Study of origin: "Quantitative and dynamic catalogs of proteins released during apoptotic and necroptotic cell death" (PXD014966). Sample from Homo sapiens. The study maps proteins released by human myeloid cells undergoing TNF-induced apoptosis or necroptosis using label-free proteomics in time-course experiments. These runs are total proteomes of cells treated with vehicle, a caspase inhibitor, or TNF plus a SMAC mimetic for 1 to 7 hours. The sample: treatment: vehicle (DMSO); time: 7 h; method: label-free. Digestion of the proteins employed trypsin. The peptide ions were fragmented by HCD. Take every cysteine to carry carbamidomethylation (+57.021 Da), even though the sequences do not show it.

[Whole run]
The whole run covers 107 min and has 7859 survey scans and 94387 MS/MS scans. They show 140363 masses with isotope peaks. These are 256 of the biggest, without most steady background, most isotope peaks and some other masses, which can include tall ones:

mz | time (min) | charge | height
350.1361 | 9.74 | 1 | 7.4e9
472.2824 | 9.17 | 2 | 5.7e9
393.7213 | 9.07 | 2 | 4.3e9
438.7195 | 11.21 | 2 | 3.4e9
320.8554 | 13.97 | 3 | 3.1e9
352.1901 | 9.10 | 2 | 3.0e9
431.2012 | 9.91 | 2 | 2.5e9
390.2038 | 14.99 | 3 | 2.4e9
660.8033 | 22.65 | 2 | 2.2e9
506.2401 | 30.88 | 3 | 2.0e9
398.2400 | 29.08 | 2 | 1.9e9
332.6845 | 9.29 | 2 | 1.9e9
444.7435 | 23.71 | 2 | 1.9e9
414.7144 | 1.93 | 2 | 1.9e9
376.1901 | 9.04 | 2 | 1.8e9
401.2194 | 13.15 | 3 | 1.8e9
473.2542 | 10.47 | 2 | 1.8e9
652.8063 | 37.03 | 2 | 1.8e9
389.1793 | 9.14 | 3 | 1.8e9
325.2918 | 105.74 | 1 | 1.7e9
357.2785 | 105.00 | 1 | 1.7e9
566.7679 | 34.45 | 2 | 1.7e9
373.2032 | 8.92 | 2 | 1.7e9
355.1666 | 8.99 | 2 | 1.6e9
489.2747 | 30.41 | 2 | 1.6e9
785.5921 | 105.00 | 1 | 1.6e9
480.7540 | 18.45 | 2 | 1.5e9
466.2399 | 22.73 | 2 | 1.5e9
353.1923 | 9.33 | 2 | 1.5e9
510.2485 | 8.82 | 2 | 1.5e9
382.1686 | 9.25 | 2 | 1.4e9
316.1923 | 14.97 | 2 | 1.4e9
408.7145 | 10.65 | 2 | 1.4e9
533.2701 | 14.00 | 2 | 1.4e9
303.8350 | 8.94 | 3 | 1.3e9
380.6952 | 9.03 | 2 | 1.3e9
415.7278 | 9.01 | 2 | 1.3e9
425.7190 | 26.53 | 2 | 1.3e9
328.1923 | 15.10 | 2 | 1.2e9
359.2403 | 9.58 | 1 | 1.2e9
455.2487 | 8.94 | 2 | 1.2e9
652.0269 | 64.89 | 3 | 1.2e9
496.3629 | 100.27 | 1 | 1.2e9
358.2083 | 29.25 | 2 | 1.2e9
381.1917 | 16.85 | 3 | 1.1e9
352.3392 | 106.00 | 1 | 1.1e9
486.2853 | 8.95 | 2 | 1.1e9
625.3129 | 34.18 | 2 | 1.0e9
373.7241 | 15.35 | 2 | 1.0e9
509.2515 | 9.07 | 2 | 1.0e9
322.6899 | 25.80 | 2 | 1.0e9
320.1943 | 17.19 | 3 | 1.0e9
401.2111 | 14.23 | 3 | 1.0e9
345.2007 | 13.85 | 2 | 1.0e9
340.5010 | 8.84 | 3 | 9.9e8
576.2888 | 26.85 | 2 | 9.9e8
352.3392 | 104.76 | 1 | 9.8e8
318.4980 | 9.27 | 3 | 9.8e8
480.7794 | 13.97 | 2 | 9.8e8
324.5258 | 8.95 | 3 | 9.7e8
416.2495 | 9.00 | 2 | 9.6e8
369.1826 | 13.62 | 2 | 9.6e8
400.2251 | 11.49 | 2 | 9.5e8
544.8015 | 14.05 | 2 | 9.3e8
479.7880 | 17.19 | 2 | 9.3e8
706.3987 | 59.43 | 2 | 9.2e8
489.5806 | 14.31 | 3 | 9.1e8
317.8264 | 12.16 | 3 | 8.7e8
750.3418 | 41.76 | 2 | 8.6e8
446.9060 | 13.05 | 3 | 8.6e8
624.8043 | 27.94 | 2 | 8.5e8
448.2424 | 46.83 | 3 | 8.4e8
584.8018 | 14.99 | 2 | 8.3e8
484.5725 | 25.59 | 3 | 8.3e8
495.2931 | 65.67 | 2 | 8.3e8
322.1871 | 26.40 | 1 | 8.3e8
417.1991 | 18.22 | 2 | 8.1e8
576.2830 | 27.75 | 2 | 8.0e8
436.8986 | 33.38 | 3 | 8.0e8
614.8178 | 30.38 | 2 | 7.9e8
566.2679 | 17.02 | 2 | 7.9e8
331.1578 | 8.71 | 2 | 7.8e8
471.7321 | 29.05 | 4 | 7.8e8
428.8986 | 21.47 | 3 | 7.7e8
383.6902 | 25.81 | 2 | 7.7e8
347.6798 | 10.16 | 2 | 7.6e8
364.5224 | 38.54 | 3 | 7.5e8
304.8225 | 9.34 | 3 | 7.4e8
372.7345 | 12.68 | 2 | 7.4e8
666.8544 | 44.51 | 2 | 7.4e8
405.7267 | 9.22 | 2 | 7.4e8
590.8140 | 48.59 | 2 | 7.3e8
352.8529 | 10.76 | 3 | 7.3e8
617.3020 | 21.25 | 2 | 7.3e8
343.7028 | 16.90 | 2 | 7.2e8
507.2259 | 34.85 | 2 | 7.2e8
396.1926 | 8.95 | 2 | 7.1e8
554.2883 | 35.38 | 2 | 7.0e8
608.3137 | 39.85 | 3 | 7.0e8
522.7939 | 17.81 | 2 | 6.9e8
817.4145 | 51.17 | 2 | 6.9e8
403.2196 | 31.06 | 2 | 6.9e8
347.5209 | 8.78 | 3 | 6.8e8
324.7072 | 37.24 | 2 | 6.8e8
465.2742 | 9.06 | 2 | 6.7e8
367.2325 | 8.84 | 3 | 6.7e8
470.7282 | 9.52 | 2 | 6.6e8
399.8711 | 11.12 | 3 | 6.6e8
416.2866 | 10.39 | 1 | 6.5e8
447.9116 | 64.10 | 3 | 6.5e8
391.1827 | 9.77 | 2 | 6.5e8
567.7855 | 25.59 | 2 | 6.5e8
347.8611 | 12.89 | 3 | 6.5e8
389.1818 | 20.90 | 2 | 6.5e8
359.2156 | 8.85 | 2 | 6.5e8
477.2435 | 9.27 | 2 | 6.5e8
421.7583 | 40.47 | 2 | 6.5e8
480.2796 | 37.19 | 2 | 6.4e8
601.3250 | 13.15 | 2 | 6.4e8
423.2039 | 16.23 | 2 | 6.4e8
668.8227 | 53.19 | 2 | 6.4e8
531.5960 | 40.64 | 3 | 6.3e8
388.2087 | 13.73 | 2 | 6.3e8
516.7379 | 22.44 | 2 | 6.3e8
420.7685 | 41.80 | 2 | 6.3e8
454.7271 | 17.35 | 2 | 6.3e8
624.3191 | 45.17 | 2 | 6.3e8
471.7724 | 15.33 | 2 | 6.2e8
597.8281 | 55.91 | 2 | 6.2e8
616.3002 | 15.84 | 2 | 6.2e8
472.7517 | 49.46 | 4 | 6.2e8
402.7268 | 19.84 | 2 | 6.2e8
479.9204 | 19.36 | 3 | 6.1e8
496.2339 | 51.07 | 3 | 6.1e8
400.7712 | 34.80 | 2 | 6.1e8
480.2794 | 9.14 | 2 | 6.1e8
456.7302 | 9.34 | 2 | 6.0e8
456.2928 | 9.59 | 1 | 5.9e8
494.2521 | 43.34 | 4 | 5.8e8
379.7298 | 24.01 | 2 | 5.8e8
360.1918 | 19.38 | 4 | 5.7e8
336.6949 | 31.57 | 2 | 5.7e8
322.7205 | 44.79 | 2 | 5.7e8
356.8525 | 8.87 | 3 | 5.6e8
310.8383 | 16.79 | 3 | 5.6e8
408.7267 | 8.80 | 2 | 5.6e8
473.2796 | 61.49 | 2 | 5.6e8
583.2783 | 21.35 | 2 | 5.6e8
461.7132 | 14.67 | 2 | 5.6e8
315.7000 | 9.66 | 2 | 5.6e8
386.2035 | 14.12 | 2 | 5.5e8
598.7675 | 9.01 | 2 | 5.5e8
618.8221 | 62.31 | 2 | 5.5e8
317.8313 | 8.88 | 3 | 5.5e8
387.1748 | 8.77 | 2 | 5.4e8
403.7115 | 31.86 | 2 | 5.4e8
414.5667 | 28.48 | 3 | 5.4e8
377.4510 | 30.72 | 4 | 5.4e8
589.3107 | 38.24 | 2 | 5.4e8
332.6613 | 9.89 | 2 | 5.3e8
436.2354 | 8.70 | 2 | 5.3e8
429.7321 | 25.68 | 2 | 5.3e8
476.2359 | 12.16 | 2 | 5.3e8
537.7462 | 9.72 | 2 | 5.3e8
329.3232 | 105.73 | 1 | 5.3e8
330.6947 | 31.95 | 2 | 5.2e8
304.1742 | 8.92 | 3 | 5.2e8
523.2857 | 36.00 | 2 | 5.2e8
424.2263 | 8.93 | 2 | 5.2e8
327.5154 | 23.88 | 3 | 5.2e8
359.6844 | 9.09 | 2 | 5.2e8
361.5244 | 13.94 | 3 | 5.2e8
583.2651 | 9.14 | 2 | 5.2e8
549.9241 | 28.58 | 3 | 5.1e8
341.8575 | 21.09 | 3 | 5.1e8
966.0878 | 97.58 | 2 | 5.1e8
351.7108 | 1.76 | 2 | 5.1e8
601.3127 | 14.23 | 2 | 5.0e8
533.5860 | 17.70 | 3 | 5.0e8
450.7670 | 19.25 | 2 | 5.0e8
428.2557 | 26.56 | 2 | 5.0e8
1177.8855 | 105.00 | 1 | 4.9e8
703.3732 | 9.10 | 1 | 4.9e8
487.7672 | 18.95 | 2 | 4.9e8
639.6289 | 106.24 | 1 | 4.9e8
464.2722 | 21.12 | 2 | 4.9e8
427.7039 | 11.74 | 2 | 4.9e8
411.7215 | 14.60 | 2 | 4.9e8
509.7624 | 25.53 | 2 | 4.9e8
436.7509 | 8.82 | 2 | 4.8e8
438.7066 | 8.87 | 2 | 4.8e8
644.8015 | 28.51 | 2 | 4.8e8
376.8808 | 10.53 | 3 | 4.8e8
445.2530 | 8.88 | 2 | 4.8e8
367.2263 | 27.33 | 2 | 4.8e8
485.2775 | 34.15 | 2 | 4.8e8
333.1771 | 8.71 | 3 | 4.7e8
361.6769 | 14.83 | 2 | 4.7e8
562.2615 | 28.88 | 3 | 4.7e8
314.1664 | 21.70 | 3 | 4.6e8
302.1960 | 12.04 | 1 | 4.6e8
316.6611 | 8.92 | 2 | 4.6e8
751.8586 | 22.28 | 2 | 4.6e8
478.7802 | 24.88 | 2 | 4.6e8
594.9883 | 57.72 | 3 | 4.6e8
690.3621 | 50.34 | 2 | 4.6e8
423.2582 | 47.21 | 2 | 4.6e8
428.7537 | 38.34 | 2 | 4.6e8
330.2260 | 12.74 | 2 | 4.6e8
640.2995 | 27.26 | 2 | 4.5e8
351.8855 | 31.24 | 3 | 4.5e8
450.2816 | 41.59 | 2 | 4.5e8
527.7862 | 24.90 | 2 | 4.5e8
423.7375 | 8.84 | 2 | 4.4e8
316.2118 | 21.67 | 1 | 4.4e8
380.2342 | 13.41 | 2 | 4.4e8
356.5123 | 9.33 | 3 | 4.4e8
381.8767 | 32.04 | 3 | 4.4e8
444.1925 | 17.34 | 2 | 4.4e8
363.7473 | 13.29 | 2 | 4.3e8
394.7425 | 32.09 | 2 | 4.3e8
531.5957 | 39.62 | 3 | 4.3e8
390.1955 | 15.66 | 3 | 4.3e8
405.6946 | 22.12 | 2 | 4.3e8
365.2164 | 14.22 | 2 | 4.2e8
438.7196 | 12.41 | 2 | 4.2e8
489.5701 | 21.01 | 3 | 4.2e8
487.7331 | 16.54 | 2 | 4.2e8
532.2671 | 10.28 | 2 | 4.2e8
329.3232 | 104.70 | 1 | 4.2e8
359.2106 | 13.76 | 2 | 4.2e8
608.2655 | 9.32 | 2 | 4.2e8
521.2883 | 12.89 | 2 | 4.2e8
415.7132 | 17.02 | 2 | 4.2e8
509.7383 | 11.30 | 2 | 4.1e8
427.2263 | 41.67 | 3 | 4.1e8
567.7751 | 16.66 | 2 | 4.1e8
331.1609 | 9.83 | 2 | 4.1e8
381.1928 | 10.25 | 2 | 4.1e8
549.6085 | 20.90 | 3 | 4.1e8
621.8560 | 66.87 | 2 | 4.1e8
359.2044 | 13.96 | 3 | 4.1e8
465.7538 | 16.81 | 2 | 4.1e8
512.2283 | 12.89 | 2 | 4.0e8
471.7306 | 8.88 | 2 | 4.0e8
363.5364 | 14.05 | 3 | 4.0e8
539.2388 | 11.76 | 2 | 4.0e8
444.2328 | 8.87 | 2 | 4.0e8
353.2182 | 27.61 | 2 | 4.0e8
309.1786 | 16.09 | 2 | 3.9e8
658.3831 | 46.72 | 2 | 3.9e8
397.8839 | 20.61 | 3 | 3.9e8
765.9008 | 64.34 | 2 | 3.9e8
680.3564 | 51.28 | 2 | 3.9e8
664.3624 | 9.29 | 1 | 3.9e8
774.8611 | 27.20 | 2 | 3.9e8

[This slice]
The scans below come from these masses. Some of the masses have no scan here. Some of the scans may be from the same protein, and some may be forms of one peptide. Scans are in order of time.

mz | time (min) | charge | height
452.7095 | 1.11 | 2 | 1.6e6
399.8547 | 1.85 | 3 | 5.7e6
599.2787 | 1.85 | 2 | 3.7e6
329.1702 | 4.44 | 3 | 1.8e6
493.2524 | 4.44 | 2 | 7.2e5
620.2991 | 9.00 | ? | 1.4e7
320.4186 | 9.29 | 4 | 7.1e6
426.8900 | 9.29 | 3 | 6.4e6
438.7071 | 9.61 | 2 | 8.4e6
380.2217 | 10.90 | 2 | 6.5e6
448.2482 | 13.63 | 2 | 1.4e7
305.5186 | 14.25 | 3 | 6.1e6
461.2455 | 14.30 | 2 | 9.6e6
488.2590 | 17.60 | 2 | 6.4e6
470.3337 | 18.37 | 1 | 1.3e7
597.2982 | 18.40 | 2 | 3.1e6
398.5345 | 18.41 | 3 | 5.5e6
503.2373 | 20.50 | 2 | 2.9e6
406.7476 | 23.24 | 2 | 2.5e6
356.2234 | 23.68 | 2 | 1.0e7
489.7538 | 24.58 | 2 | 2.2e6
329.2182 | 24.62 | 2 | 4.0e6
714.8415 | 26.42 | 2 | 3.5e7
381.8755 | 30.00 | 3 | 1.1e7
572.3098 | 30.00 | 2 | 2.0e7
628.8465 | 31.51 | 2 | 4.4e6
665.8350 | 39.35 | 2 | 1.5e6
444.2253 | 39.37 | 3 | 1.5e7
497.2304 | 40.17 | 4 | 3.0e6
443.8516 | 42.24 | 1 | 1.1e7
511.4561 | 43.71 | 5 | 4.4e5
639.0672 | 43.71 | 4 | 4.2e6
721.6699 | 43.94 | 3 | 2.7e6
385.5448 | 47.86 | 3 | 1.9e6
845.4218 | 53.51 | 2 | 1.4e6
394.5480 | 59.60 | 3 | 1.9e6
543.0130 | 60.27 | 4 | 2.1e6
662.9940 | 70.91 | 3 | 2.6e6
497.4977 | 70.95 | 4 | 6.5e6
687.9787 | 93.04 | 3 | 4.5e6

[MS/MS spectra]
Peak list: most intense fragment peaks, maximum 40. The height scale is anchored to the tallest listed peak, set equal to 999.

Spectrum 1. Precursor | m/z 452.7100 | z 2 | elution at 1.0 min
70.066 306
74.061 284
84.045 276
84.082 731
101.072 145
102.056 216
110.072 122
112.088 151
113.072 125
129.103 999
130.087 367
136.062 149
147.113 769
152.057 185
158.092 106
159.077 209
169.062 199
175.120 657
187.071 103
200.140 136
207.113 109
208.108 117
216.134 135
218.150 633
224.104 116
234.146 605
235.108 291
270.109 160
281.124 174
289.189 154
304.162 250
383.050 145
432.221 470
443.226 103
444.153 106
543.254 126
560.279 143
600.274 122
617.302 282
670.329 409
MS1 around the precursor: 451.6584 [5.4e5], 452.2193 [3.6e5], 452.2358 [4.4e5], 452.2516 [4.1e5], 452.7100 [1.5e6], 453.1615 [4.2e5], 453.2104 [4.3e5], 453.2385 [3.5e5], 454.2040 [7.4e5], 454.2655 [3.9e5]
Proposed peptide: EGTGQQER
Confidence: 99%
Other possibilities: none
Peak identities: imm T = 74.061 | imm E-H2O = 84.045 | imm Q = 101.072 | a1 = 102.056 | imm R-NH3 = 112.088 | y1-NH3 = 158.092 | a2 = 159.077 | b2-H2O = 169.062 | y1 = 175.120 | b2 = 187.071 | b3-H2O = 270.109 | y2 = 304.162 | y3 = 432.221 | y4-NH3 = 543.254 | y4 = 560.279 | y5-NH3 = 600.274 | y5 = 617.302

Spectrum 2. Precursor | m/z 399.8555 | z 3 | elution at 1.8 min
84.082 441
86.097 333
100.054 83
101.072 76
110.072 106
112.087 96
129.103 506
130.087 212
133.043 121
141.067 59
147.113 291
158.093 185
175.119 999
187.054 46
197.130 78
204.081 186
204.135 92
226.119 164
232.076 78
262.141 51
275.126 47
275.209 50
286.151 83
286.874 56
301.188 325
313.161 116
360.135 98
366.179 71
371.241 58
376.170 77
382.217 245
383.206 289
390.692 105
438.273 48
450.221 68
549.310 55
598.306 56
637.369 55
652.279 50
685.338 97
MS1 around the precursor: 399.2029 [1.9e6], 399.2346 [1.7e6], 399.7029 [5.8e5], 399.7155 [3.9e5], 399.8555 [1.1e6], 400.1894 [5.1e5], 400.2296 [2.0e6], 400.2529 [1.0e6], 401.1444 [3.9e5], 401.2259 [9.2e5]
Proposed peptide: LHHSASDTSDK
Confidence: 90%
Other possibilities: none
Peak identities: imm K-NH3 = 84.082 | imm L/I = 86.097 | imm H = 110.072 | y1-H2O = 129.103 | y1-NH3 = 130.087 | y1 = 147.113 | y2 = 262.141 | y4 = 450.221 | y6 = 652.279

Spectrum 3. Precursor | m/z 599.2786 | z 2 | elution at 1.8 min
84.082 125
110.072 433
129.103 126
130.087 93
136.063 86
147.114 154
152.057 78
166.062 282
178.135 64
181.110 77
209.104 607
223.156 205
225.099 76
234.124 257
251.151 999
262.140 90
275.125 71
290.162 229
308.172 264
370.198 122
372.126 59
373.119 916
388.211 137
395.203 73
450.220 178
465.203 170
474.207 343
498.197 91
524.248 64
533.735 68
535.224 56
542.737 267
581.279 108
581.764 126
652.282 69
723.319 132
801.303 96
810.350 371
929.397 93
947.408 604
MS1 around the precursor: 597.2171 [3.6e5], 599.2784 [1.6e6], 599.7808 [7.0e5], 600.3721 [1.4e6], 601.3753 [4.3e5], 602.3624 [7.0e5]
Same neutral mass as scan 2, at another charge and at about the same time. The peaks in common include scan 2's y1, y2, y4 and y6.
Proposed peptide: LHHSASDTSDK
Confidence: 99%
Other possibilities: none
Peak identities: imm K-NH3 = 84.082 | imm H = 110.072 | y1-H2O = 129.103 | y1-NH3 = 130.087 | y1 = 147.114 | a2 = 223.156 | internal HS = 225.099 | b2 = 251.151 | y2 = 262.140 | internal HH = 275.125 | b3-H2O = 370.198 | b3 = 388.211 | y4 = 450.220 | y9-H2O++ = 465.203 | y9++ = 474.207 | y10-H2O++ = 533.735 | y10++ = 542.737 | y6 = 652.282 | y7 = 723.319 | y8 = 810.350 | y9-H2O = 929.397 | y9 = 947.408

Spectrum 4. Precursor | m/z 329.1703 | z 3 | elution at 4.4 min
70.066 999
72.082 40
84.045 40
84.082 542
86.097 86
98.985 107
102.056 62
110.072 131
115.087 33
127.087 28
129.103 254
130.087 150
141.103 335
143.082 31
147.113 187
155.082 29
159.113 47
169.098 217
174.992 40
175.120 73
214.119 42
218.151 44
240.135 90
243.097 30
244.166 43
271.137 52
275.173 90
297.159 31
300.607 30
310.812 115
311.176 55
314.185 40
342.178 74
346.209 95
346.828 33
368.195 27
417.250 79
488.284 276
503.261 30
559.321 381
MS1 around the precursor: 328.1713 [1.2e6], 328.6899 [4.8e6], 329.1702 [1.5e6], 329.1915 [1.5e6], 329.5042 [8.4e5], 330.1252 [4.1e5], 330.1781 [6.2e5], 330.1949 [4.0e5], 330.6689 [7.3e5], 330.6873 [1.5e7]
Proposed peptide: KESEDHLK
Confidence: 60%
Other possibilities: SM[+15.9949]RFGMLK 5%; other 35%
Peak identities (best match): imm E-H2O = 84.045 | imm K-NH3 = 84.082 | imm L/I = 86.097 | imm E = 102.056 | imm H = 110.072 | y1-H2O = 129.103 | y1-NH3 = 130.087 | y1 = 147.113 | b2-H2O = 240.135

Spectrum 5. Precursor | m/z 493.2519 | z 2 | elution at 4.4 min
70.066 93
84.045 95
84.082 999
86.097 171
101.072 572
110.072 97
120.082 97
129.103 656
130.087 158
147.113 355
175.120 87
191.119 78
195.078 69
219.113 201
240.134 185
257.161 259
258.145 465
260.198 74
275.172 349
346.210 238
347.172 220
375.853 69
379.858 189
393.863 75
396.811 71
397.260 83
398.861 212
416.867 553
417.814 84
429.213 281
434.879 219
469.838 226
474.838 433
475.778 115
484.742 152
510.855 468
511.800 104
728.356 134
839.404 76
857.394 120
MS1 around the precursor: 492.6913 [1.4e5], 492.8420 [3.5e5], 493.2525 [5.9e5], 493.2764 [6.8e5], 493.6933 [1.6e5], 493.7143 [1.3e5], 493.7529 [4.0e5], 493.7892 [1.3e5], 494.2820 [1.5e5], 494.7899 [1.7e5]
Proposed peptide: KESEDHLK
Confidence: 99%
Other possibilities: none
Peak identities: imm E-H2O = 84.045 | imm K-NH3 = 84.082 | imm L/I = 86.097 | imm H = 110.072 | y1-H2O = 129.103 | y1-NH3 = 130.087 | y1 = 147.113 | b2-H2O = 240.134 | b2 = 258.145 | y2 = 260.198 | y3 = 397.260 | precursor-NH3++ = 484.742 | y6 = 728.356 | b7 = 839.404 | y7 = 857.394

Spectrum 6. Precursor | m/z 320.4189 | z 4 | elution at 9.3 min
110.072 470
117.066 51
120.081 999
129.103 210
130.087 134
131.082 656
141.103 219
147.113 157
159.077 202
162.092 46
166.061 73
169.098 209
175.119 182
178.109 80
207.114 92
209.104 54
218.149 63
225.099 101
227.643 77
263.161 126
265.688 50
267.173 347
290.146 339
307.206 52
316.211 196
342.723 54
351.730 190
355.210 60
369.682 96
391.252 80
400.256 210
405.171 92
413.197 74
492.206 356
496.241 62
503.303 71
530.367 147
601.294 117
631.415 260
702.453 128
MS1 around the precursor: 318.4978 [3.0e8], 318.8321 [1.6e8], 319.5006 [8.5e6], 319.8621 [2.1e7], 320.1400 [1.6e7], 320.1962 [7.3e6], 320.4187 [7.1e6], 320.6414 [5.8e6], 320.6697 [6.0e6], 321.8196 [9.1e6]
Proposed peptide: SHIRTDDVHAK
Confidence: 99%
Other possibilities: none
Peak identities: imm H = 110.072 | y1-H2O = 129.103 | y1-NH3 = 130.087 | y1 = 147.113 | y3++ = 178.109 | y2 = 218.149 | b2 = 225.099 | y4++ = 227.643 | y3 = 355.210 | b7++ = 413.197

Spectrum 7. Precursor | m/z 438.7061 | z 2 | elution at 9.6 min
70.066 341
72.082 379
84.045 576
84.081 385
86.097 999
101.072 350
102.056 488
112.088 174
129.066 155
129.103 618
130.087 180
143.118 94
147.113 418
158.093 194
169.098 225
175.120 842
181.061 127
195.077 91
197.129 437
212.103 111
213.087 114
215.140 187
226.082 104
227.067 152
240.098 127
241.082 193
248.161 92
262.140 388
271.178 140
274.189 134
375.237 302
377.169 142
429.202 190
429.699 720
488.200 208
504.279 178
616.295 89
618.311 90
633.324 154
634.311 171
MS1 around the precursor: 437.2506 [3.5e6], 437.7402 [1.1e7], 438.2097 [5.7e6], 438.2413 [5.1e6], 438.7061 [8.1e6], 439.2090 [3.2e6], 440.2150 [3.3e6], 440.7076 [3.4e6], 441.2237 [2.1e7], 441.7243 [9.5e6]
Proposed peptide: QDEETVR
Confidence: 99%
Other possibilities: none
Peak identities: imm V = 72.082 | imm E-H2O = 84.045 | a1 = 101.072 | imm E = 102.056 | imm R-NH3 = 112.088 | y1-NH3 = 158.093 | y1 = 175.120 | b2-H2O = 226.082 | b2-NH3 = 227.067 | y2 = 274.189 | y3 = 375.237 | precursor-H2O++ = 429.699 | y4 = 504.279 | y5-NH3 = 616.295 | y5 = 633.324

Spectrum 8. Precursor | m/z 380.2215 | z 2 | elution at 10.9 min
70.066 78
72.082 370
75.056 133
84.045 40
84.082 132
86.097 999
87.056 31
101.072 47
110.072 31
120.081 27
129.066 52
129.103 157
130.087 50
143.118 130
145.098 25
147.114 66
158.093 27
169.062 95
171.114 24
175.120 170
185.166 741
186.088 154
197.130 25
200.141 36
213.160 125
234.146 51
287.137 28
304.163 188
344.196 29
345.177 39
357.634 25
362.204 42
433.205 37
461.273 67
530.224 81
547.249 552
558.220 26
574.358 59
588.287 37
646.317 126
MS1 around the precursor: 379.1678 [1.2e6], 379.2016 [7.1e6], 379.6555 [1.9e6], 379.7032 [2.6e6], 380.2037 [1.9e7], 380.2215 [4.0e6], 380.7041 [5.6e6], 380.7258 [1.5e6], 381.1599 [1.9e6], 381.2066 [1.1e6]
Proposed peptide: GQIVQSK
Confidence: 99%
Other possibilities: none
Peak identities: imm V = 72.082 | imm Q-NH3 = 84.045 | imm K-NH3 = 84.082 | imm L/I = 86.097 | imm Q = 101.072 | y1-H2O = 129.103 | y1-NH3 = 130.087 | y1 = 147.114 | a2 = 158.093 | b2-NH3 = 169.062 | b2 = 186.088 | y2 = 234.146 | y3-H2O = 344.196 | y3-NH3 = 345.177 | y3 = 362.204 | y4 = 461.273 | y5 = 574.358

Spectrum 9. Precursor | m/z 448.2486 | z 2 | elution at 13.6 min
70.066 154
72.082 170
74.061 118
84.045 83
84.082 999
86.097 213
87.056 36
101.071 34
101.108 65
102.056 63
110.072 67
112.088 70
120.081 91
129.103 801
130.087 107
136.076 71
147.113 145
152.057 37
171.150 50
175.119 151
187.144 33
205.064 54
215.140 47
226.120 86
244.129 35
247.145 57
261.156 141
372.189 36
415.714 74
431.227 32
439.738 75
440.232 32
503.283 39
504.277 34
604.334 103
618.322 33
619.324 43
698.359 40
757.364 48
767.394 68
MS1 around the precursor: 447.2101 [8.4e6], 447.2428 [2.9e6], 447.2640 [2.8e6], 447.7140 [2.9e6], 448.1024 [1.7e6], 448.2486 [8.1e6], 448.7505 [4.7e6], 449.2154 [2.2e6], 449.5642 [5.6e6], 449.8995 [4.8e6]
Proposed peptide: KYTLENK
Confidence: 99%
Other possibilities: none
Peak identities: imm T = 74.061 | imm E-H2O = 84.045 | imm K-NH3 = 84.082 | imm L/I = 86.097 | imm N = 87.056 | a1 = 101.108 | imm E = 102.056 | y1-H2O = 129.103 | y1-NH3 = 130.087 | imm Y = 136.076 | y1 = 147.113 | y2-NH3 = 244.129 | y2 = 261.156 | y3-H2O = 372.189 | precursor-NH3++ = 439.738 | y4 = 503.283 | y5 = 604.334 | y6 = 767.394

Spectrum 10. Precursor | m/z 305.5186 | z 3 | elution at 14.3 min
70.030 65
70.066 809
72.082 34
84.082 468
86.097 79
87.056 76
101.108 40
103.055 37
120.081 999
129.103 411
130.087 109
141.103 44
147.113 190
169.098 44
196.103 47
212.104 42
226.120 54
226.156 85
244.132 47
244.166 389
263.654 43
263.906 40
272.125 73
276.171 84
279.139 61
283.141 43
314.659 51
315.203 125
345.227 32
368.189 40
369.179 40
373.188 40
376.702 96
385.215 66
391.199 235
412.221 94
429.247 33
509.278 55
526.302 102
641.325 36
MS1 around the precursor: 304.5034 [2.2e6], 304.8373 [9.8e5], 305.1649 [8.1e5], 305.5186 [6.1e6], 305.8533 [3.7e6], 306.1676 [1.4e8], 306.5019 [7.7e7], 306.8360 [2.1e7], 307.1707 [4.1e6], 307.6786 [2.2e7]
Proposed peptide: KFLPNAPK
Confidence: 99%
Other possibilities: none
Peak identities: imm P = 70.066 | imm K-NH3 = 84.082 | imm L/I = 86.097 | imm N = 87.056 | a1 = 101.108 | imm F = 120.081 | y1-H2O = 129.103 | y1-NH3 = 130.087 | internal AP-CO = 141.103 | y1 = 147.113 | internal AP = 169.098 | internal PN = 212.104 | y2-H2O = 226.156 | y2 = 244.166 | y5++ = 263.654 | b2 = 276.171 | internal PNA = 283.141 | y3 = 315.203 | y7-NH3++ = 385.215 | y4-NH3 = 412.221 | y4 = 429.247 | y5-NH3 = 509.278 | y5 = 526.302

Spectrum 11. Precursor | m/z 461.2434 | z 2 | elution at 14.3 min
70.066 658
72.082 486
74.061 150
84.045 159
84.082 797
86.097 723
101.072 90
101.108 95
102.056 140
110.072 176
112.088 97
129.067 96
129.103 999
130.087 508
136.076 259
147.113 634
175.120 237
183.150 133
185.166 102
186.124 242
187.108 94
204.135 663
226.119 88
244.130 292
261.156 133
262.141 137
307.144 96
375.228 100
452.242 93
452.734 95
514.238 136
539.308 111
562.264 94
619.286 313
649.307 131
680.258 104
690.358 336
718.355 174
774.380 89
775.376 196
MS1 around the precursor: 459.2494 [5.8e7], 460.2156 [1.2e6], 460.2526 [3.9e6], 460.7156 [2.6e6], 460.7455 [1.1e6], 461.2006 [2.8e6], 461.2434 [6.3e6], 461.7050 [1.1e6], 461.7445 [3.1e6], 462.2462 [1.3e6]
Proposed peptide: RFEEGVGK
Confidence: 98%
Other possibilities: none
Peak identities: imm V = 72.082 | imm E-H2O = 84.045 | imm K-NH3 = 84.082 | imm K = 101.108 | imm E = 102.056 | imm R-NH3 = 112.088 | y1-H2O = 129.103 | y1-NH3 = 130.087 | y1 = 147.113 | y2-H2O = 186.124 | y2-NH3 = 187.108 | y2 = 204.135 | precursor-H2O++ = 452.242 | precursor-NH3++ = 452.734 | b4 = 562.264 | b5 = 619.286 | a6 = 690.358 | b6 = 718.355 | b7 = 775.376

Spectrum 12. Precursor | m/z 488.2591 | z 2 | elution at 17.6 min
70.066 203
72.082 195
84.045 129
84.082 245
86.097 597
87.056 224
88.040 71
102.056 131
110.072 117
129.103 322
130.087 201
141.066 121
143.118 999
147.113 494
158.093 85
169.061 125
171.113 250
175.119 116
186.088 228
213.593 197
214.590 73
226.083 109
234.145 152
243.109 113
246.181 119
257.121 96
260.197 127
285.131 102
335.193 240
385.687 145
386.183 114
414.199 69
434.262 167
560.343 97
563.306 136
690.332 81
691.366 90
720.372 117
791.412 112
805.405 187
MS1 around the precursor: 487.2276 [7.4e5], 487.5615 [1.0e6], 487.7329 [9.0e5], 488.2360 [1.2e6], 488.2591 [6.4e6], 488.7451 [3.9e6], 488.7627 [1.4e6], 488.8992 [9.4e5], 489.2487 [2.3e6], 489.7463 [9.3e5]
Proposed peptide: GLNQEVTSK
Confidence: 99%
Other possibilities: none
Peak identities: imm V = 72.082 | imm E-H2O = 84.045 | imm K-NH3 = 84.082 | imm L/I = 86.097 | imm N = 87.056 | imm E = 102.056 | y1-H2O = 129.103 | y1-NH3 = 130.087 | a2 = 143.118 | y1 = 147.113 | b2 = 171.113 | y2 = 234.145 | internal NQ = 243.109 | y3 = 335.193 | y4 = 434.262 | y5 = 563.306 | y6 = 691.366 | y7 = 805.405

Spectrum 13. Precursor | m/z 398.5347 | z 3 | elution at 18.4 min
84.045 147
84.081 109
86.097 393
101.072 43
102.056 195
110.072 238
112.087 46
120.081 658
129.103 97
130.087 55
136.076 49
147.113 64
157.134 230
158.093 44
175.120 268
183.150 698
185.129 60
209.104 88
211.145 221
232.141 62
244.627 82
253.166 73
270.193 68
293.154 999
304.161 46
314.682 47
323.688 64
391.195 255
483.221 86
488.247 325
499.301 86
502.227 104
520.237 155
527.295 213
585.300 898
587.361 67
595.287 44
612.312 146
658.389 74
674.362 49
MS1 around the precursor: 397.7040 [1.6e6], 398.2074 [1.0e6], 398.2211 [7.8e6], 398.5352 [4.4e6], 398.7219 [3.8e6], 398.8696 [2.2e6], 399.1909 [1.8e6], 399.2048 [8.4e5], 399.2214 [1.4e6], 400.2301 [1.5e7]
Proposed peptide: LRQEFESER
Confidence: 99%
Other possibilities: none
Peak identities: imm E-H2O = 84.045 | imm L/I = 86.097 | imm Q = 101.072 | imm E = 102.056 | imm R-NH3 = 112.087 | imm F = 120.081 | y1-NH3 = 158.093 | y1 = 175.120 | b2-NH3 = 253.166 | b2 = 270.193 | y2 = 304.161 | y3 = 391.195 | a4 = 499.301 | y4-H2O = 502.227 | y4 = 520.237 | b4 = 527.295 | b5 = 674.362

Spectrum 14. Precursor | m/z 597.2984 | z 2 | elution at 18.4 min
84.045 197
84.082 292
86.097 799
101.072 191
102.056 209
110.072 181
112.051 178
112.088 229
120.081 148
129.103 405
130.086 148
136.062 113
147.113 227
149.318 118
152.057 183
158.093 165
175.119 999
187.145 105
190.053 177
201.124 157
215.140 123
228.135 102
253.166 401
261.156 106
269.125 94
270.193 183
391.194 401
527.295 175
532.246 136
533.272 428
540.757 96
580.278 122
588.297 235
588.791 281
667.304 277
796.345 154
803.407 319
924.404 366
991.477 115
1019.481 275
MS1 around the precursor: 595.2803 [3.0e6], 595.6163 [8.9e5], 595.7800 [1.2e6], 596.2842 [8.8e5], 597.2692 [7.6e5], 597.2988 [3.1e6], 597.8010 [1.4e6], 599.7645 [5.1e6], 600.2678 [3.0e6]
The same neutral mass as scan 13, at another charge and at about the same time. Recurring here: that scan's b2, b4, y1 and y3.
Proposed peptide: LRQEFESER
Confidence: 99%
Other possibilities: none
Peak identities: imm E-H2O = 84.045 | imm L/I = 86.097 | imm Q = 101.072 | imm E = 102.056 | imm R-NH3 = 112.088 | imm F = 120.081 | y1-NH3 = 158.093 | y1 = 175.119 | b2-NH3 = 253.166 | b2 = 270.193 | y3 = 391.194 | b4 = 527.295 | y8-NH3++ = 532.246 | y8++ = 540.757 | precursor-H2O++ = 588.297 | precursor-NH3++ = 588.791 | y5 = 667.304 | y6 = 796.345 | b6 = 803.407 | y7 = 924.404 | b8 = 1019.481

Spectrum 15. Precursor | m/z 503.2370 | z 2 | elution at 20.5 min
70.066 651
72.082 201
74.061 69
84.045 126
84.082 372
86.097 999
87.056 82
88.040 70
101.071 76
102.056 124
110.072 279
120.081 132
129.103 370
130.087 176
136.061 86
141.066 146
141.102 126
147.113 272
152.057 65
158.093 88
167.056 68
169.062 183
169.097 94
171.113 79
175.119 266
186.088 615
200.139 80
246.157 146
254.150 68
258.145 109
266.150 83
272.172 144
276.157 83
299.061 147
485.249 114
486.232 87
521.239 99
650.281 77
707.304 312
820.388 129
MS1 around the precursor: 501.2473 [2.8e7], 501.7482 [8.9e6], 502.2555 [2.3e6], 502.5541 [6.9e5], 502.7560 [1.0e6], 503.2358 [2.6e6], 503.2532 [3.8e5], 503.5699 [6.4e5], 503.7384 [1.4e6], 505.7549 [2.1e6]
Proposed peptide: ANLGENMEK
Confidence: 99%
Other possibilities: none
Peak identities: imm E-H2O = 84.045 | imm K-NH3 = 84.082 | imm L/I = 86.097 | imm N = 87.056 | imm E = 102.056 | y1-H2O = 129.103 | y1-NH3 = 130.087 | y1 = 147.113 | a2 = 158.093 | b2-NH3 = 169.062 | internal LG = 171.113 | b2 = 186.088 | y2-H2O = 258.145 | y2 = 276.157 | y4 = 521.239 | y5 = 650.281 | y6 = 707.304 | y7 = 820.388

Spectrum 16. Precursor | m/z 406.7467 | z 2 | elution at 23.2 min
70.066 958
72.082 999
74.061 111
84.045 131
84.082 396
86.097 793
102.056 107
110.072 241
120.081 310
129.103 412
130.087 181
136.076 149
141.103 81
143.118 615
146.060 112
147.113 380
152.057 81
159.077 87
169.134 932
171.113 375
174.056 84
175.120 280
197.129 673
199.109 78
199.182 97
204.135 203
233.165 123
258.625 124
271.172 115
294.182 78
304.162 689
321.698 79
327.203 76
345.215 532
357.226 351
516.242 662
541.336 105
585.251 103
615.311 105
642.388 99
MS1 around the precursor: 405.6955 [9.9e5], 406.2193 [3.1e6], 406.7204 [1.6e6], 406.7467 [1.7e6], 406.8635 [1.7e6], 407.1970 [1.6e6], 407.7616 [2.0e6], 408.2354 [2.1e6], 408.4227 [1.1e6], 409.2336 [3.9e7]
Proposed peptide: AVTPVPTK
Confidence: 98%
Other possibilities: none
Peak identities: imm P = 70.066 | imm V = 72.082 | imm T = 74.061 | imm K-NH3 = 84.082 | y1-H2O = 129.103 | y1-NH3 = 130.087 | a2 = 143.118 | y1 = 147.113 | b2 = 171.113 | y5++ = 271.172 | internal PVP = 294.182 | y6++ = 321.698 | y3-H2O = 327.203 | y3 = 345.215 | y5 = 541.336 | y6 = 642.388

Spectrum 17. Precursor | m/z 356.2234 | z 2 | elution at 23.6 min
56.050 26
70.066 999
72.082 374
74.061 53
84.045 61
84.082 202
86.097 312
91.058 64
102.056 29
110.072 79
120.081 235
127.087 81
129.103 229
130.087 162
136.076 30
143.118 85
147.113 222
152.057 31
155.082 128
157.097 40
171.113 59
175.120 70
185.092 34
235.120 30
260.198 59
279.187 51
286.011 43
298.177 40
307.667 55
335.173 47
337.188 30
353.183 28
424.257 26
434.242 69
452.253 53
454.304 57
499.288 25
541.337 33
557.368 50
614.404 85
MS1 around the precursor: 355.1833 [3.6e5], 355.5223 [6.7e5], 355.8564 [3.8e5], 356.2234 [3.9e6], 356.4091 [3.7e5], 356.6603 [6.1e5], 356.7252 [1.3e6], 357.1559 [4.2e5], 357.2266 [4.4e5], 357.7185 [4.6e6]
Proposed peptide: VASPPIK
Confidence: 65%
Other possibilities: PGPTVIK 10%; other 25%
Peak identities (best match): imm P = 70.066 | imm V = 72.082 | imm K-NH3 = 84.082 | imm L/I = 86.097 | y1-H2O = 129.103 | y1-NH3 = 130.087 | a2 = 143.118 | y1 = 147.113 | internal SP-CO = 157.097 | b2 = 171.113 | internal SP = 185.092 | y2 = 260.198 | y6-NH3++ = 298.177 | b4-H2O = 337.188 | internal ASPP = 353.183 | a5 = 424.257 | b5-H2O = 434.242 | b5 = 452.253 | y4 = 454.304 | y5 = 541.337

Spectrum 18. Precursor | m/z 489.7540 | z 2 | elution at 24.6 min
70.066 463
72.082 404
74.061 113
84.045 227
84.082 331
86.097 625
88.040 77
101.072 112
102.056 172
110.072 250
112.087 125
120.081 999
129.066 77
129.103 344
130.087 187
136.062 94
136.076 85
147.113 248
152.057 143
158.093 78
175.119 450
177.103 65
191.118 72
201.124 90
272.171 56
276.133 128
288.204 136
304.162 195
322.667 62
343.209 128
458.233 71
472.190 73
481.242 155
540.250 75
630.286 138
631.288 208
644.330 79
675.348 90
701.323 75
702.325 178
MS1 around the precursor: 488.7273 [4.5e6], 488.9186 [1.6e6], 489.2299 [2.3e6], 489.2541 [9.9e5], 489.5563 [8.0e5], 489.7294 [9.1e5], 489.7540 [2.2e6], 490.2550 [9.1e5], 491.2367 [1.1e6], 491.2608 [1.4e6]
Proposed peptide: RELFEER
Confidence: 75%
Other possibilities: other 25%
Peak identities: imm E-H2O = 84.045 | imm L/I = 86.097 | imm E = 102.056 | imm R-NH3 = 112.087 | imm F = 120.081 | y1-NH3 = 158.093 | y1 = 175.119 | y2 = 304.162 | precursor-NH3++ = 481.242 | b5 = 675.348

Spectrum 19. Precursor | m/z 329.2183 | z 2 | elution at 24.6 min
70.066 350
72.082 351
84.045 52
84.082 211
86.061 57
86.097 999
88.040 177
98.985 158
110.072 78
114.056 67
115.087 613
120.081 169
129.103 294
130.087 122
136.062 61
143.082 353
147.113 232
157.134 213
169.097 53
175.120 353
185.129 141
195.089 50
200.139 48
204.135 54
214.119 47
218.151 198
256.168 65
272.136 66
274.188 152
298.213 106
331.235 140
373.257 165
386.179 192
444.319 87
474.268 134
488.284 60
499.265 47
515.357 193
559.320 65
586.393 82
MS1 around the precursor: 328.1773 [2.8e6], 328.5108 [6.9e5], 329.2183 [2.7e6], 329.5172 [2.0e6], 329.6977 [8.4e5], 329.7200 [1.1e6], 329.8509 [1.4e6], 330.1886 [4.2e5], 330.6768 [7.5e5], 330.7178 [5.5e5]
Proposed peptide: AAALLAK
Confidence: 95%
Other possibilities: none
Peak identities: imm K-NH3 = 84.082 | imm L/I = 86.097 | a2 = 115.087 | y1-H2O = 129.103 | y1-NH3 = 130.087 | b2 = 143.082 | y1 = 147.113 | internal AL-CO = 157.134 | internal AL = 185.129 | y2-H2O = 200.139 | b3 = 214.119 | y2 = 218.151 | internal AAL = 256.168 | internal ALL = 298.213 | y3 = 331.235 | y4 = 444.319 | y5 = 515.357 | y6 = 586.393
Probably mixed in: DRNLDVVR (3+, m/z 329.52): y1 = 175.120 | b2 = 272.136 | y2 = 274.188 | y3 = 373.257 | b3 = 386.179 | y4 = 488.284 | b4 = 499.265

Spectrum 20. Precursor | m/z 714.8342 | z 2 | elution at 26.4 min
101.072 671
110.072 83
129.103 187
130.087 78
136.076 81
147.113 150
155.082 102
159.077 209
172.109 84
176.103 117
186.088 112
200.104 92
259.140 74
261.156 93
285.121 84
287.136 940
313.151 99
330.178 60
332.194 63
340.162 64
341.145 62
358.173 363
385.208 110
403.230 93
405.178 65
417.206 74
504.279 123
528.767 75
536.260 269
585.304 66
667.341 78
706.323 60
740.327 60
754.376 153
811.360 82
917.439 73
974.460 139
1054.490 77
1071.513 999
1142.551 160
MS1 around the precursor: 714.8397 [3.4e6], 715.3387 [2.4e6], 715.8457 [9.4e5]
Proposed peptide: DEQHQCSLGNLK
Confidence: 60%
Other possibilities: other 40%
Peak identities: imm Q = 101.072 | imm H = 110.072 | y1-H2O = 129.103 | y1-NH3 = 130.087 | y1 = 147.113 | y9++ = 528.767 | precursor-NH3++ = 706.323

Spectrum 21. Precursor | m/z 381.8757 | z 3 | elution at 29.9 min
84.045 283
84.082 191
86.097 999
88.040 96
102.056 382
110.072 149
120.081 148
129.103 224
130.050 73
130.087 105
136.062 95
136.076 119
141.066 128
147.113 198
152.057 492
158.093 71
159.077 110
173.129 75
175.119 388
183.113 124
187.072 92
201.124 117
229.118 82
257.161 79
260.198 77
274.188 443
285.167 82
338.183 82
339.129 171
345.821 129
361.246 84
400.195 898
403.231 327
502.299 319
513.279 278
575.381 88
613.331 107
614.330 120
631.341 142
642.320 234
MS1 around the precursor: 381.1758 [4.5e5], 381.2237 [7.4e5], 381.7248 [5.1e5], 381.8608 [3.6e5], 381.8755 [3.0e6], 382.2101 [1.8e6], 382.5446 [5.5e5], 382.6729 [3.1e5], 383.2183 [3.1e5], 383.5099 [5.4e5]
Proposed peptide: RQDLEVEVR
Confidence: 99%
Other possibilities: none
Peak identities: imm E-H2O = 84.045 | imm L/I = 86.097 | imm D = 88.040 | imm E = 102.056 | y1-NH3 = 158.093 | y1 = 175.119 | internal DL-CO = 201.124 | internal DL = 229.118 | y2-NH3 = 257.161 | y2 = 274.188 | b2 = 285.167 | b3 = 400.195 | y3 = 403.231 | y4 = 502.299 | b4 = 513.279 | y5-H2O = 613.331 | a5 = 614.330 | y5 = 631.341 | b5 = 642.320

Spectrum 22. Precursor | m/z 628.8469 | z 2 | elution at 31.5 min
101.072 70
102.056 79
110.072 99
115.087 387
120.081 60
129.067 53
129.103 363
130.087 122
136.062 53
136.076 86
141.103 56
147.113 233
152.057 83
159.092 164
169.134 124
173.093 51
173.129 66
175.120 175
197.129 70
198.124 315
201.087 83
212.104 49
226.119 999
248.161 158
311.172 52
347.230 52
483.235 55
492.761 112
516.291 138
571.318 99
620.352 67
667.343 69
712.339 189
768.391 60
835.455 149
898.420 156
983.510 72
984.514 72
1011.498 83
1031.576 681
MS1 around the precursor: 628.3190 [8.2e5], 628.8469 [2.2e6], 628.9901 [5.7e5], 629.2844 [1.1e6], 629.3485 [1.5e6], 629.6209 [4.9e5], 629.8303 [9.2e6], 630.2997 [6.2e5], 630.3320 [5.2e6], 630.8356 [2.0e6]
Proposed peptide: PQPVNTSSVTVK
Confidence: 99%
Other possibilities: none
Peak identities: imm Q = 101.072 | y1-H2O = 129.103 | y1-NH3 = 130.087 | y1 = 147.113 | internal PV-CO = 169.134 | internal PV = 197.129 | a2 = 198.124 | b2 = 226.119 | internal PVN = 311.172 | y3 = 347.230 | y10++ = 516.291 | y11-H2O++ = 571.318 | y8 = 835.455 | y10 = 1031.576

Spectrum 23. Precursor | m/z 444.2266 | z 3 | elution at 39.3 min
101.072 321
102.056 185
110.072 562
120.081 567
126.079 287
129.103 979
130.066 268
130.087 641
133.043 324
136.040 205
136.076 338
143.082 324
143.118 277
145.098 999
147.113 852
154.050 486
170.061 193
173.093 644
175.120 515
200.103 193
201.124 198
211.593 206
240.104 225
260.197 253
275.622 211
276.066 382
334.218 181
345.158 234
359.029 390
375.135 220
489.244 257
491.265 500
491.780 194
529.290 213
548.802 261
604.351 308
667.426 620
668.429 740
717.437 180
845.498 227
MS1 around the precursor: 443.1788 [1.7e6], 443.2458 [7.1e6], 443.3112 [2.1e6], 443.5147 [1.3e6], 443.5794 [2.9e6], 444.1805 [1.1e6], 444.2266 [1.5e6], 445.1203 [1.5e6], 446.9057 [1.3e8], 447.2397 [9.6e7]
Proposed peptide: SM[+15.9949]GGHGALICALK
Confidence: 99%
Other possibilities: none
Peak identities: imm H = 110.072 | y1-H2O = 129.103 | y1-NH3 = 130.087 | imm C(cam) = 133.043 | y1 = 147.113 | y2 = 260.197 | internal ICA = 345.158 | y4 = 491.265 | y9++ = 491.780 | y11++ = 548.802 | y5 = 604.351 | y6 = 717.437 | y8 = 845.498

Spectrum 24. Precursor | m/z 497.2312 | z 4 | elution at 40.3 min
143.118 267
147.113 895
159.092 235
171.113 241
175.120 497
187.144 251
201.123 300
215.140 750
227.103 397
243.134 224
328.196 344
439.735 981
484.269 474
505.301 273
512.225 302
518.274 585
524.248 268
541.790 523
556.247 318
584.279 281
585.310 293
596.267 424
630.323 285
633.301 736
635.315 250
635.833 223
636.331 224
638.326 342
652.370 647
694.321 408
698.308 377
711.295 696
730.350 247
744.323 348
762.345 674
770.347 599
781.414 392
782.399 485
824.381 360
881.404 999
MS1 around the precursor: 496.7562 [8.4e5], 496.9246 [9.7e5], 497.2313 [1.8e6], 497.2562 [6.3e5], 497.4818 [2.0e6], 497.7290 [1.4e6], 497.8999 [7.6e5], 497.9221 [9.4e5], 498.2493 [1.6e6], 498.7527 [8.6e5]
Proposed peptide: LEDFRVDPPM[+15.9949]GEEGNHK
Confidence: 90%
Other possibilities: none
Peak identities: y1 = 147.113 | a2 = 215.140 | b2 = 243.134 | y10-CH4SO++ = 524.248 | y10++ = 556.247 | y5 = 584.279 | y7 = 770.347
Probably mixed in: LGLDYEER (2+, m/z 497.75): b2 = 171.113 | y1 = 175.120 | y4 = 596.267 | y5 = 711.295 | y6 = 824.381 | y7 = 881.404

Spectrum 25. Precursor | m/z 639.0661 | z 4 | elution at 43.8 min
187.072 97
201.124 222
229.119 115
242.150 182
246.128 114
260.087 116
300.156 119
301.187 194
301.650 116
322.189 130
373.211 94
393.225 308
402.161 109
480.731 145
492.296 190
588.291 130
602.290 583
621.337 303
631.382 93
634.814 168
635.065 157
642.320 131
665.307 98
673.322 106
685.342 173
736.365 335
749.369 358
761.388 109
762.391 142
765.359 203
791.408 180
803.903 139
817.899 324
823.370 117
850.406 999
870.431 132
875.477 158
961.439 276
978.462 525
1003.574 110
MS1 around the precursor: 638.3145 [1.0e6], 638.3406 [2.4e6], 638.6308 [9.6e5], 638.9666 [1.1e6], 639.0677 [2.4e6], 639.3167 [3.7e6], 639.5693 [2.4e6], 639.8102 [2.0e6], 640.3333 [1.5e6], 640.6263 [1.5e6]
Proposed peptide: RQDLEVEVRDEQHQCSLGNLK
Confidence: 90%
Other possibilities: none
Peak identities: b14+++ = 588.291 | y6 = 631.382 | precursor-NH3++++ = 634.814 | precursor-NH3++++ iso1 = 635.065 | b5 = 642.320 | b11++ = 685.342 | b12++ = 749.369 | b19+++ = 765.359 | y7 = 791.408 | b13++ = 817.899 | b7 = 870.431

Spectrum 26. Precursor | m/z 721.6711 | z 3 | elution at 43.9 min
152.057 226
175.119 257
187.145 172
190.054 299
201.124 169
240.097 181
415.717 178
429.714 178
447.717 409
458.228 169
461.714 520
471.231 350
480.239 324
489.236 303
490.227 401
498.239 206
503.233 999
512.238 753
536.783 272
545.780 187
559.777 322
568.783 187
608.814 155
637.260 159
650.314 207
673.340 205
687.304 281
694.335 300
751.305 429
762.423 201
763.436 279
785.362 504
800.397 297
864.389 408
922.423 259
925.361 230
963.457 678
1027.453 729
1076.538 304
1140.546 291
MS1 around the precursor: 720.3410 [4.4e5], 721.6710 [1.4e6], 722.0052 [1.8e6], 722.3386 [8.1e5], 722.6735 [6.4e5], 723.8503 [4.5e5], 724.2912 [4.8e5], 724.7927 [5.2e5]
Proposed peptide: [+42.0106]-M[+15.9949]DIRPNHTIYINNM[+15.9949]NDK
Confidence: 99%
Other possibilities: none
Peak identities: b1 = 190.054 | b7++ = 461.714 | b8-H2O++ = 503.233 | b8++ = 512.238 | b9-H2O++ = 559.777 | b9++ = 568.783 | y5 = 637.260 | b10++ = 650.314 | y6-CH4SO = 687.304 | y6 = 751.305 | b6 = 785.362 | y7-CH4SO = 800.397 | y7 = 864.389 | b7 = 922.423 | y8-CH4SO = 963.457 | y8 = 1027.453 | y9-CH4SO = 1076.538 | y9 = 1140.546

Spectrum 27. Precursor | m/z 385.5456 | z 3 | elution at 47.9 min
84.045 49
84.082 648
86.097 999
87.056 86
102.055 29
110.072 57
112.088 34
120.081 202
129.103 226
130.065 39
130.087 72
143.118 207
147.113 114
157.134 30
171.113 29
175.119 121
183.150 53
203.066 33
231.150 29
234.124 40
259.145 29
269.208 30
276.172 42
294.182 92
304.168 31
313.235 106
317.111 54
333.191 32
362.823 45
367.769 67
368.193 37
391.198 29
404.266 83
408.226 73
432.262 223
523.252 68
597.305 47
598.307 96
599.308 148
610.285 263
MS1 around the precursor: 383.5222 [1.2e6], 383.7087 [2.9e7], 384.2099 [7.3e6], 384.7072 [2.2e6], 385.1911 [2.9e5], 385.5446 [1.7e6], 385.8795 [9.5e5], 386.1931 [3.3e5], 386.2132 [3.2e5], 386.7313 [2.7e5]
Proposed peptide: KFGVLSDNFK
Confidence: 99%
Other possibilities: none
Peak identities: imm K-NH3 = 84.082 | imm L/I = 86.097 | imm N = 87.056 | imm F = 120.081 | y1-H2O = 129.103 | y1-NH3 = 130.087 | y1 = 147.113 | internal SD = 203.066 | b2-NH3 = 259.145 | b2 = 276.172 | y2 = 294.182 | internal FGV = 304.168 | internal SDN = 317.111 | b3 = 333.191 | y3-NH3 = 391.198 | a4 = 404.266 | y3 = 408.226 | b4 = 432.262 | y4 = 523.252 | y5 = 610.285

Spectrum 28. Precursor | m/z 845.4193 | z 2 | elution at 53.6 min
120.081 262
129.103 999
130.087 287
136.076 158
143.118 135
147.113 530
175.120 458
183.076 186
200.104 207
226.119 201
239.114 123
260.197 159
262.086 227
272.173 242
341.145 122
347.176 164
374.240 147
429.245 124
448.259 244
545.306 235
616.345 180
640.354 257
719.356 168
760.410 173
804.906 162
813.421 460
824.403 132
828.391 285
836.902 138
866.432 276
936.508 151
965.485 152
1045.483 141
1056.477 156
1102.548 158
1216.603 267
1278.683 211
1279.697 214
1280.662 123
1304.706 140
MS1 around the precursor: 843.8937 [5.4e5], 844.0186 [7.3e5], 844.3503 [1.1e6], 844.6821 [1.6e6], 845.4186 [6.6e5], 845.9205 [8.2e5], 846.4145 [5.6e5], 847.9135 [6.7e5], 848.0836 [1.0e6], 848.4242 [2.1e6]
Proposed peptide: GM[+15.9949]GLVNHVFTEDNLK
Confidence: 99%
Other possibilities: none
Peak identities: imm F = 120.081 | y1-H2O = 129.103 | y1-NH3 = 130.087 | y1 = 147.113 | y2 = 260.197 | b3 = 262.086 | y3 = 374.240 | y6 = 719.356 | b8-CH4SO = 760.410 | precursor-CH4SO++ = 813.421 | b8 = 824.403 | precursor-NH3++ = 836.902 | y7 = 866.432 | y8 = 965.485 | y9 = 1102.548 | y10 = 1216.603

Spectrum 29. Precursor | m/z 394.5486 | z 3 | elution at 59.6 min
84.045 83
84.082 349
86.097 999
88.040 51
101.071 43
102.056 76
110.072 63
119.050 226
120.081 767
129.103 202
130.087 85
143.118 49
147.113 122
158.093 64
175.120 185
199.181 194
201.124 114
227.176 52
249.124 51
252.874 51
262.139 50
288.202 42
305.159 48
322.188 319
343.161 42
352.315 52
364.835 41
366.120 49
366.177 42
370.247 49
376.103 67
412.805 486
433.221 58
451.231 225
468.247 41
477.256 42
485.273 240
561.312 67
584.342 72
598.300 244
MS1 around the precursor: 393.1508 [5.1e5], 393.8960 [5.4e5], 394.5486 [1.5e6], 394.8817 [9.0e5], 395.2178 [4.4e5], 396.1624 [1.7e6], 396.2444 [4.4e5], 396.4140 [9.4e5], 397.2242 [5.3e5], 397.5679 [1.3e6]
Proposed peptide: KLQDVFEFR
Confidence: 99%
Other possibilities: none
Peak identities: imm E-H2O = 84.045 | imm K-NH3 = 84.082 | imm L/I = 86.097 | imm D = 88.040 | imm Q = 101.071 | imm E = 102.056 | imm F = 120.081 | y1-NH3 = 158.093 | y1 = 175.120 | y2-NH3 = 305.159 | y2 = 322.188 | internal QDV = 343.161 | b3 = 370.247 | y3-H2O = 433.221 | y3 = 451.231 | b4-NH3 = 468.247 | b4 = 485.273 | b5 = 584.342 | y4 = 598.300

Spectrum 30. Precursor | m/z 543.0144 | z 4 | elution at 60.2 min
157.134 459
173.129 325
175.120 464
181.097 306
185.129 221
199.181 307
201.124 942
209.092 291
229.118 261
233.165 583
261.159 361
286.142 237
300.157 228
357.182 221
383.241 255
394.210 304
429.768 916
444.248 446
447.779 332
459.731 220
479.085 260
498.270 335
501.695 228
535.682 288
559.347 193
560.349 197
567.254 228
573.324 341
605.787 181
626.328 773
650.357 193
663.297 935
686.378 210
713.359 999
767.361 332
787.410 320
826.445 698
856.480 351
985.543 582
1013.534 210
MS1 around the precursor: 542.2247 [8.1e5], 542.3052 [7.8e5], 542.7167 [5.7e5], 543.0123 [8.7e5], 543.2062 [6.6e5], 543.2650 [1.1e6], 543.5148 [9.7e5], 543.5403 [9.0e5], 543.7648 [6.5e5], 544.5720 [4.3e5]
Proposed peptide: QPLTVEHMYEDISQDHVK
Confidence: 90%
Other possibilities: none
Peak identities: b2-NH3 = 209.092 | y6++ = 357.182 | y3 = 383.241 | b7-H2O++ = 394.210 | b8-H2O++ = 459.731 | y4 = 498.270 | b10-H2O++ = 605.787 | y5 = 626.328 | b6-H2O = 650.357 | b11-H2O++ = 663.297 | y6 = 713.359 | b7-H2O = 787.410 | y7 = 826.445

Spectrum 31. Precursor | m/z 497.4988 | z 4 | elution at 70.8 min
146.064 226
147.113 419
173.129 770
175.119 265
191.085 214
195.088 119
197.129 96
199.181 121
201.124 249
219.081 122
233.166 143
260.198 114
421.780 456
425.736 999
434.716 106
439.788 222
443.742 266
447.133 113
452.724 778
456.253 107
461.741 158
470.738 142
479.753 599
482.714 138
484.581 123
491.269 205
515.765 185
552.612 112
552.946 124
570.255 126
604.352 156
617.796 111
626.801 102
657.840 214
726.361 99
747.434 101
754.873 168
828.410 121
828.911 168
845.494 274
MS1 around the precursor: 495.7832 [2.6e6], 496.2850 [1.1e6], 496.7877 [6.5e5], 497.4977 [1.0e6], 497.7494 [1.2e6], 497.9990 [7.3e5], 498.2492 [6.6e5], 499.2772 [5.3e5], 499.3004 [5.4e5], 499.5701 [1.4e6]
Against scan 23, the neutral mass is about 656.31 Da heavier. Recurring here: scan 23's y1, y2, y4, y5 and y8.
Proposed peptide: MSIFGHSMGGHGALICALK
Confidence: 99%
Other possibilities: none
Peak identities: y1 = 147.113 | a2 = 191.085 | b2 = 219.081 | y2 = 260.198 | y14+++ = 484.581 | y4 = 491.269 | y16+++ = 552.612 | y16+++ iso1 = 552.946 | y5 = 604.352 | y13++ = 657.840 | y14++ = 726.361 | y15++ = 754.873 | y16++ = 828.410 | y16++ iso1 = 828.911 | y8 = 845.494

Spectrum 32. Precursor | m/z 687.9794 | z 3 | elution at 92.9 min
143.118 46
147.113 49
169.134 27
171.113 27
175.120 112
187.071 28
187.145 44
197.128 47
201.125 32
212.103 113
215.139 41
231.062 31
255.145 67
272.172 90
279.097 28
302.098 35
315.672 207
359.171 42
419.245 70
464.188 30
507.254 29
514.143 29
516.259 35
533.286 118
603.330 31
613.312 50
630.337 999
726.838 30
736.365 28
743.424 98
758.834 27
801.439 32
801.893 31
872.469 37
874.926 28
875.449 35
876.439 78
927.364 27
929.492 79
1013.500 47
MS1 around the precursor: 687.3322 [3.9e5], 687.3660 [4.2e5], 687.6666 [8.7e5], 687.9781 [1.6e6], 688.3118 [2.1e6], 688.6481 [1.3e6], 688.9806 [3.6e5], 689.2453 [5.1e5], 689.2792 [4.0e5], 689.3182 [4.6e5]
Proposed peptide: unknown

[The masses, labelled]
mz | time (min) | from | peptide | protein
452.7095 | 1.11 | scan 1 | EGTGQQER | LARP1
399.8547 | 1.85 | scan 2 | LHHSASDTSDK | ARHGAP15
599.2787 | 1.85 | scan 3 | LHHSASDTSDK | ARHGAP15
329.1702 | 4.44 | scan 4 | KESEDHLK (uncertain) | ELF1, if the peptide is right
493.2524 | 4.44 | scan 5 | KESEDHLK | ELF1
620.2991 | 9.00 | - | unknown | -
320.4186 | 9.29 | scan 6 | SHIRTDDVHAK | DDX1
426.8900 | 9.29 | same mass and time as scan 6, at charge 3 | SHIRTDDVHAK | DDX1
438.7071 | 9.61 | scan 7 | QDEETVR | SWAP70
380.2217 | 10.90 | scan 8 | GQIVQSK | CKAP2
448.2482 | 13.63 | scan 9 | KYTLENK | LRRC47
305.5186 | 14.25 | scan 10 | KFLPNAPK | DDX1
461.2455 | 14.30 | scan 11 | RFEEGVGK | EXOC8
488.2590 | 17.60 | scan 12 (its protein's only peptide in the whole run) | GLNQEVTSK | CCDC32 (rests on one peptide)
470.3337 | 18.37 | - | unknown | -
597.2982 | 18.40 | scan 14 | LRQEFESER | ARHGAP30
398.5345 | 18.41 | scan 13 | LRQEFESER | ARHGAP30
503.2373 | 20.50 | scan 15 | ANLGENMEK | CKAP2
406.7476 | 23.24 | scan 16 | AVTPVPTK | LARP1
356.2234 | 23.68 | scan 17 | VASPPIK (uncertain) | PPAT, if the peptide is right
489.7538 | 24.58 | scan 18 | RELFEER (uncertain) | PNN, if the peptide is right
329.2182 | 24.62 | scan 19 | AAALLAK | UBXN4 (or a close relative)
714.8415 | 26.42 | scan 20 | DEQHQCSLGNLK (uncertain) | ESYT2, if the peptide is right
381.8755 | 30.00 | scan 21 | RQDLEVEVR | ESYT2
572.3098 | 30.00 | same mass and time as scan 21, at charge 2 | RQDLEVEVR | ESYT2
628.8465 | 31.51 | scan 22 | PQPVNTSSVTVK | CKAP2
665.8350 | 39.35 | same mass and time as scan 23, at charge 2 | SM[+15.9949]GGHGALICALK | ESD
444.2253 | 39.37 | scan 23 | SM[+15.9949]GGHGALICALK | ESD
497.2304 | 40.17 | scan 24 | LEDFRVDPPM[+15.9949]GEEGNHK | LARP1
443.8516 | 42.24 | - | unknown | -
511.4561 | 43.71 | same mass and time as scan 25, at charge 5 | RQDLEVEVRDEQHQCSLGNLK | ESYT2
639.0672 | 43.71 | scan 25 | RQDLEVEVRDEQHQCSLGNLK | ESYT2
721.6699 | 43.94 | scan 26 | [+42.0106]-M[+15.9949]DIRPNHTIYINNM[+15.9949]NDK | SNRPB2
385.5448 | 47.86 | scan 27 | KFGVLSDNFK | PPAT
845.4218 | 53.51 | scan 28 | GM[+15.9949]GLVNHVFTEDNLK | PPAT
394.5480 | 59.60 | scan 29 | KLQDVFEFR | BRD2
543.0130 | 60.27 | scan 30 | QPLTVEHMYEDISQDHVK | ATG3
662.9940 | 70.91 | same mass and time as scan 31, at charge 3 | MSIFGHSMGGHGALICALK | ESD
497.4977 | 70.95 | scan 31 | MSIFGHSMGGHGALICALK | ESD
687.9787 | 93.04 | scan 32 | unknown | -

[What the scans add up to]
- Scans 1, 16 and 24: 3 peptides of La-related protein 1 (LARP1, Q6PKG0). These scans cover residues 66-73, 524-531 and 1021-1037 of its 1096 residues.
- Scans 6 and 10: 2 peptides of ATP-dependent RNA helicase DDX1 (DDX1, Q92499). These scans cover residues 281-288 and 462-472 of its 740 residues.
- Scans 8, 15 and 22: 3 peptides of Cytoskeleton-associated protein 2 (CKAP2, Q8WWK9). These scans cover residues 181-187, 218-229 and 514-522 of its 683 residues.
- Scans 21 and 25: 2 peptides of Extended synaptotagmin-2 (ESYT2, A0FGR8). These scans cover residues 597-617 of its 921 residues. Scan 20 may belong here too.
- Scans 23 and 31: 2 peptides of S-formylglutathione hydrolase (ESD, P10768). These scans cover residues 143-161 of its 282 residues.
- Scans 27 and 28: 2 peptides of Amidophosphoribosyltransferase (PPAT, Q06203). These scans cover residues 66-80 and 372-381 of its 517 residues. Scan 17 may belong here too.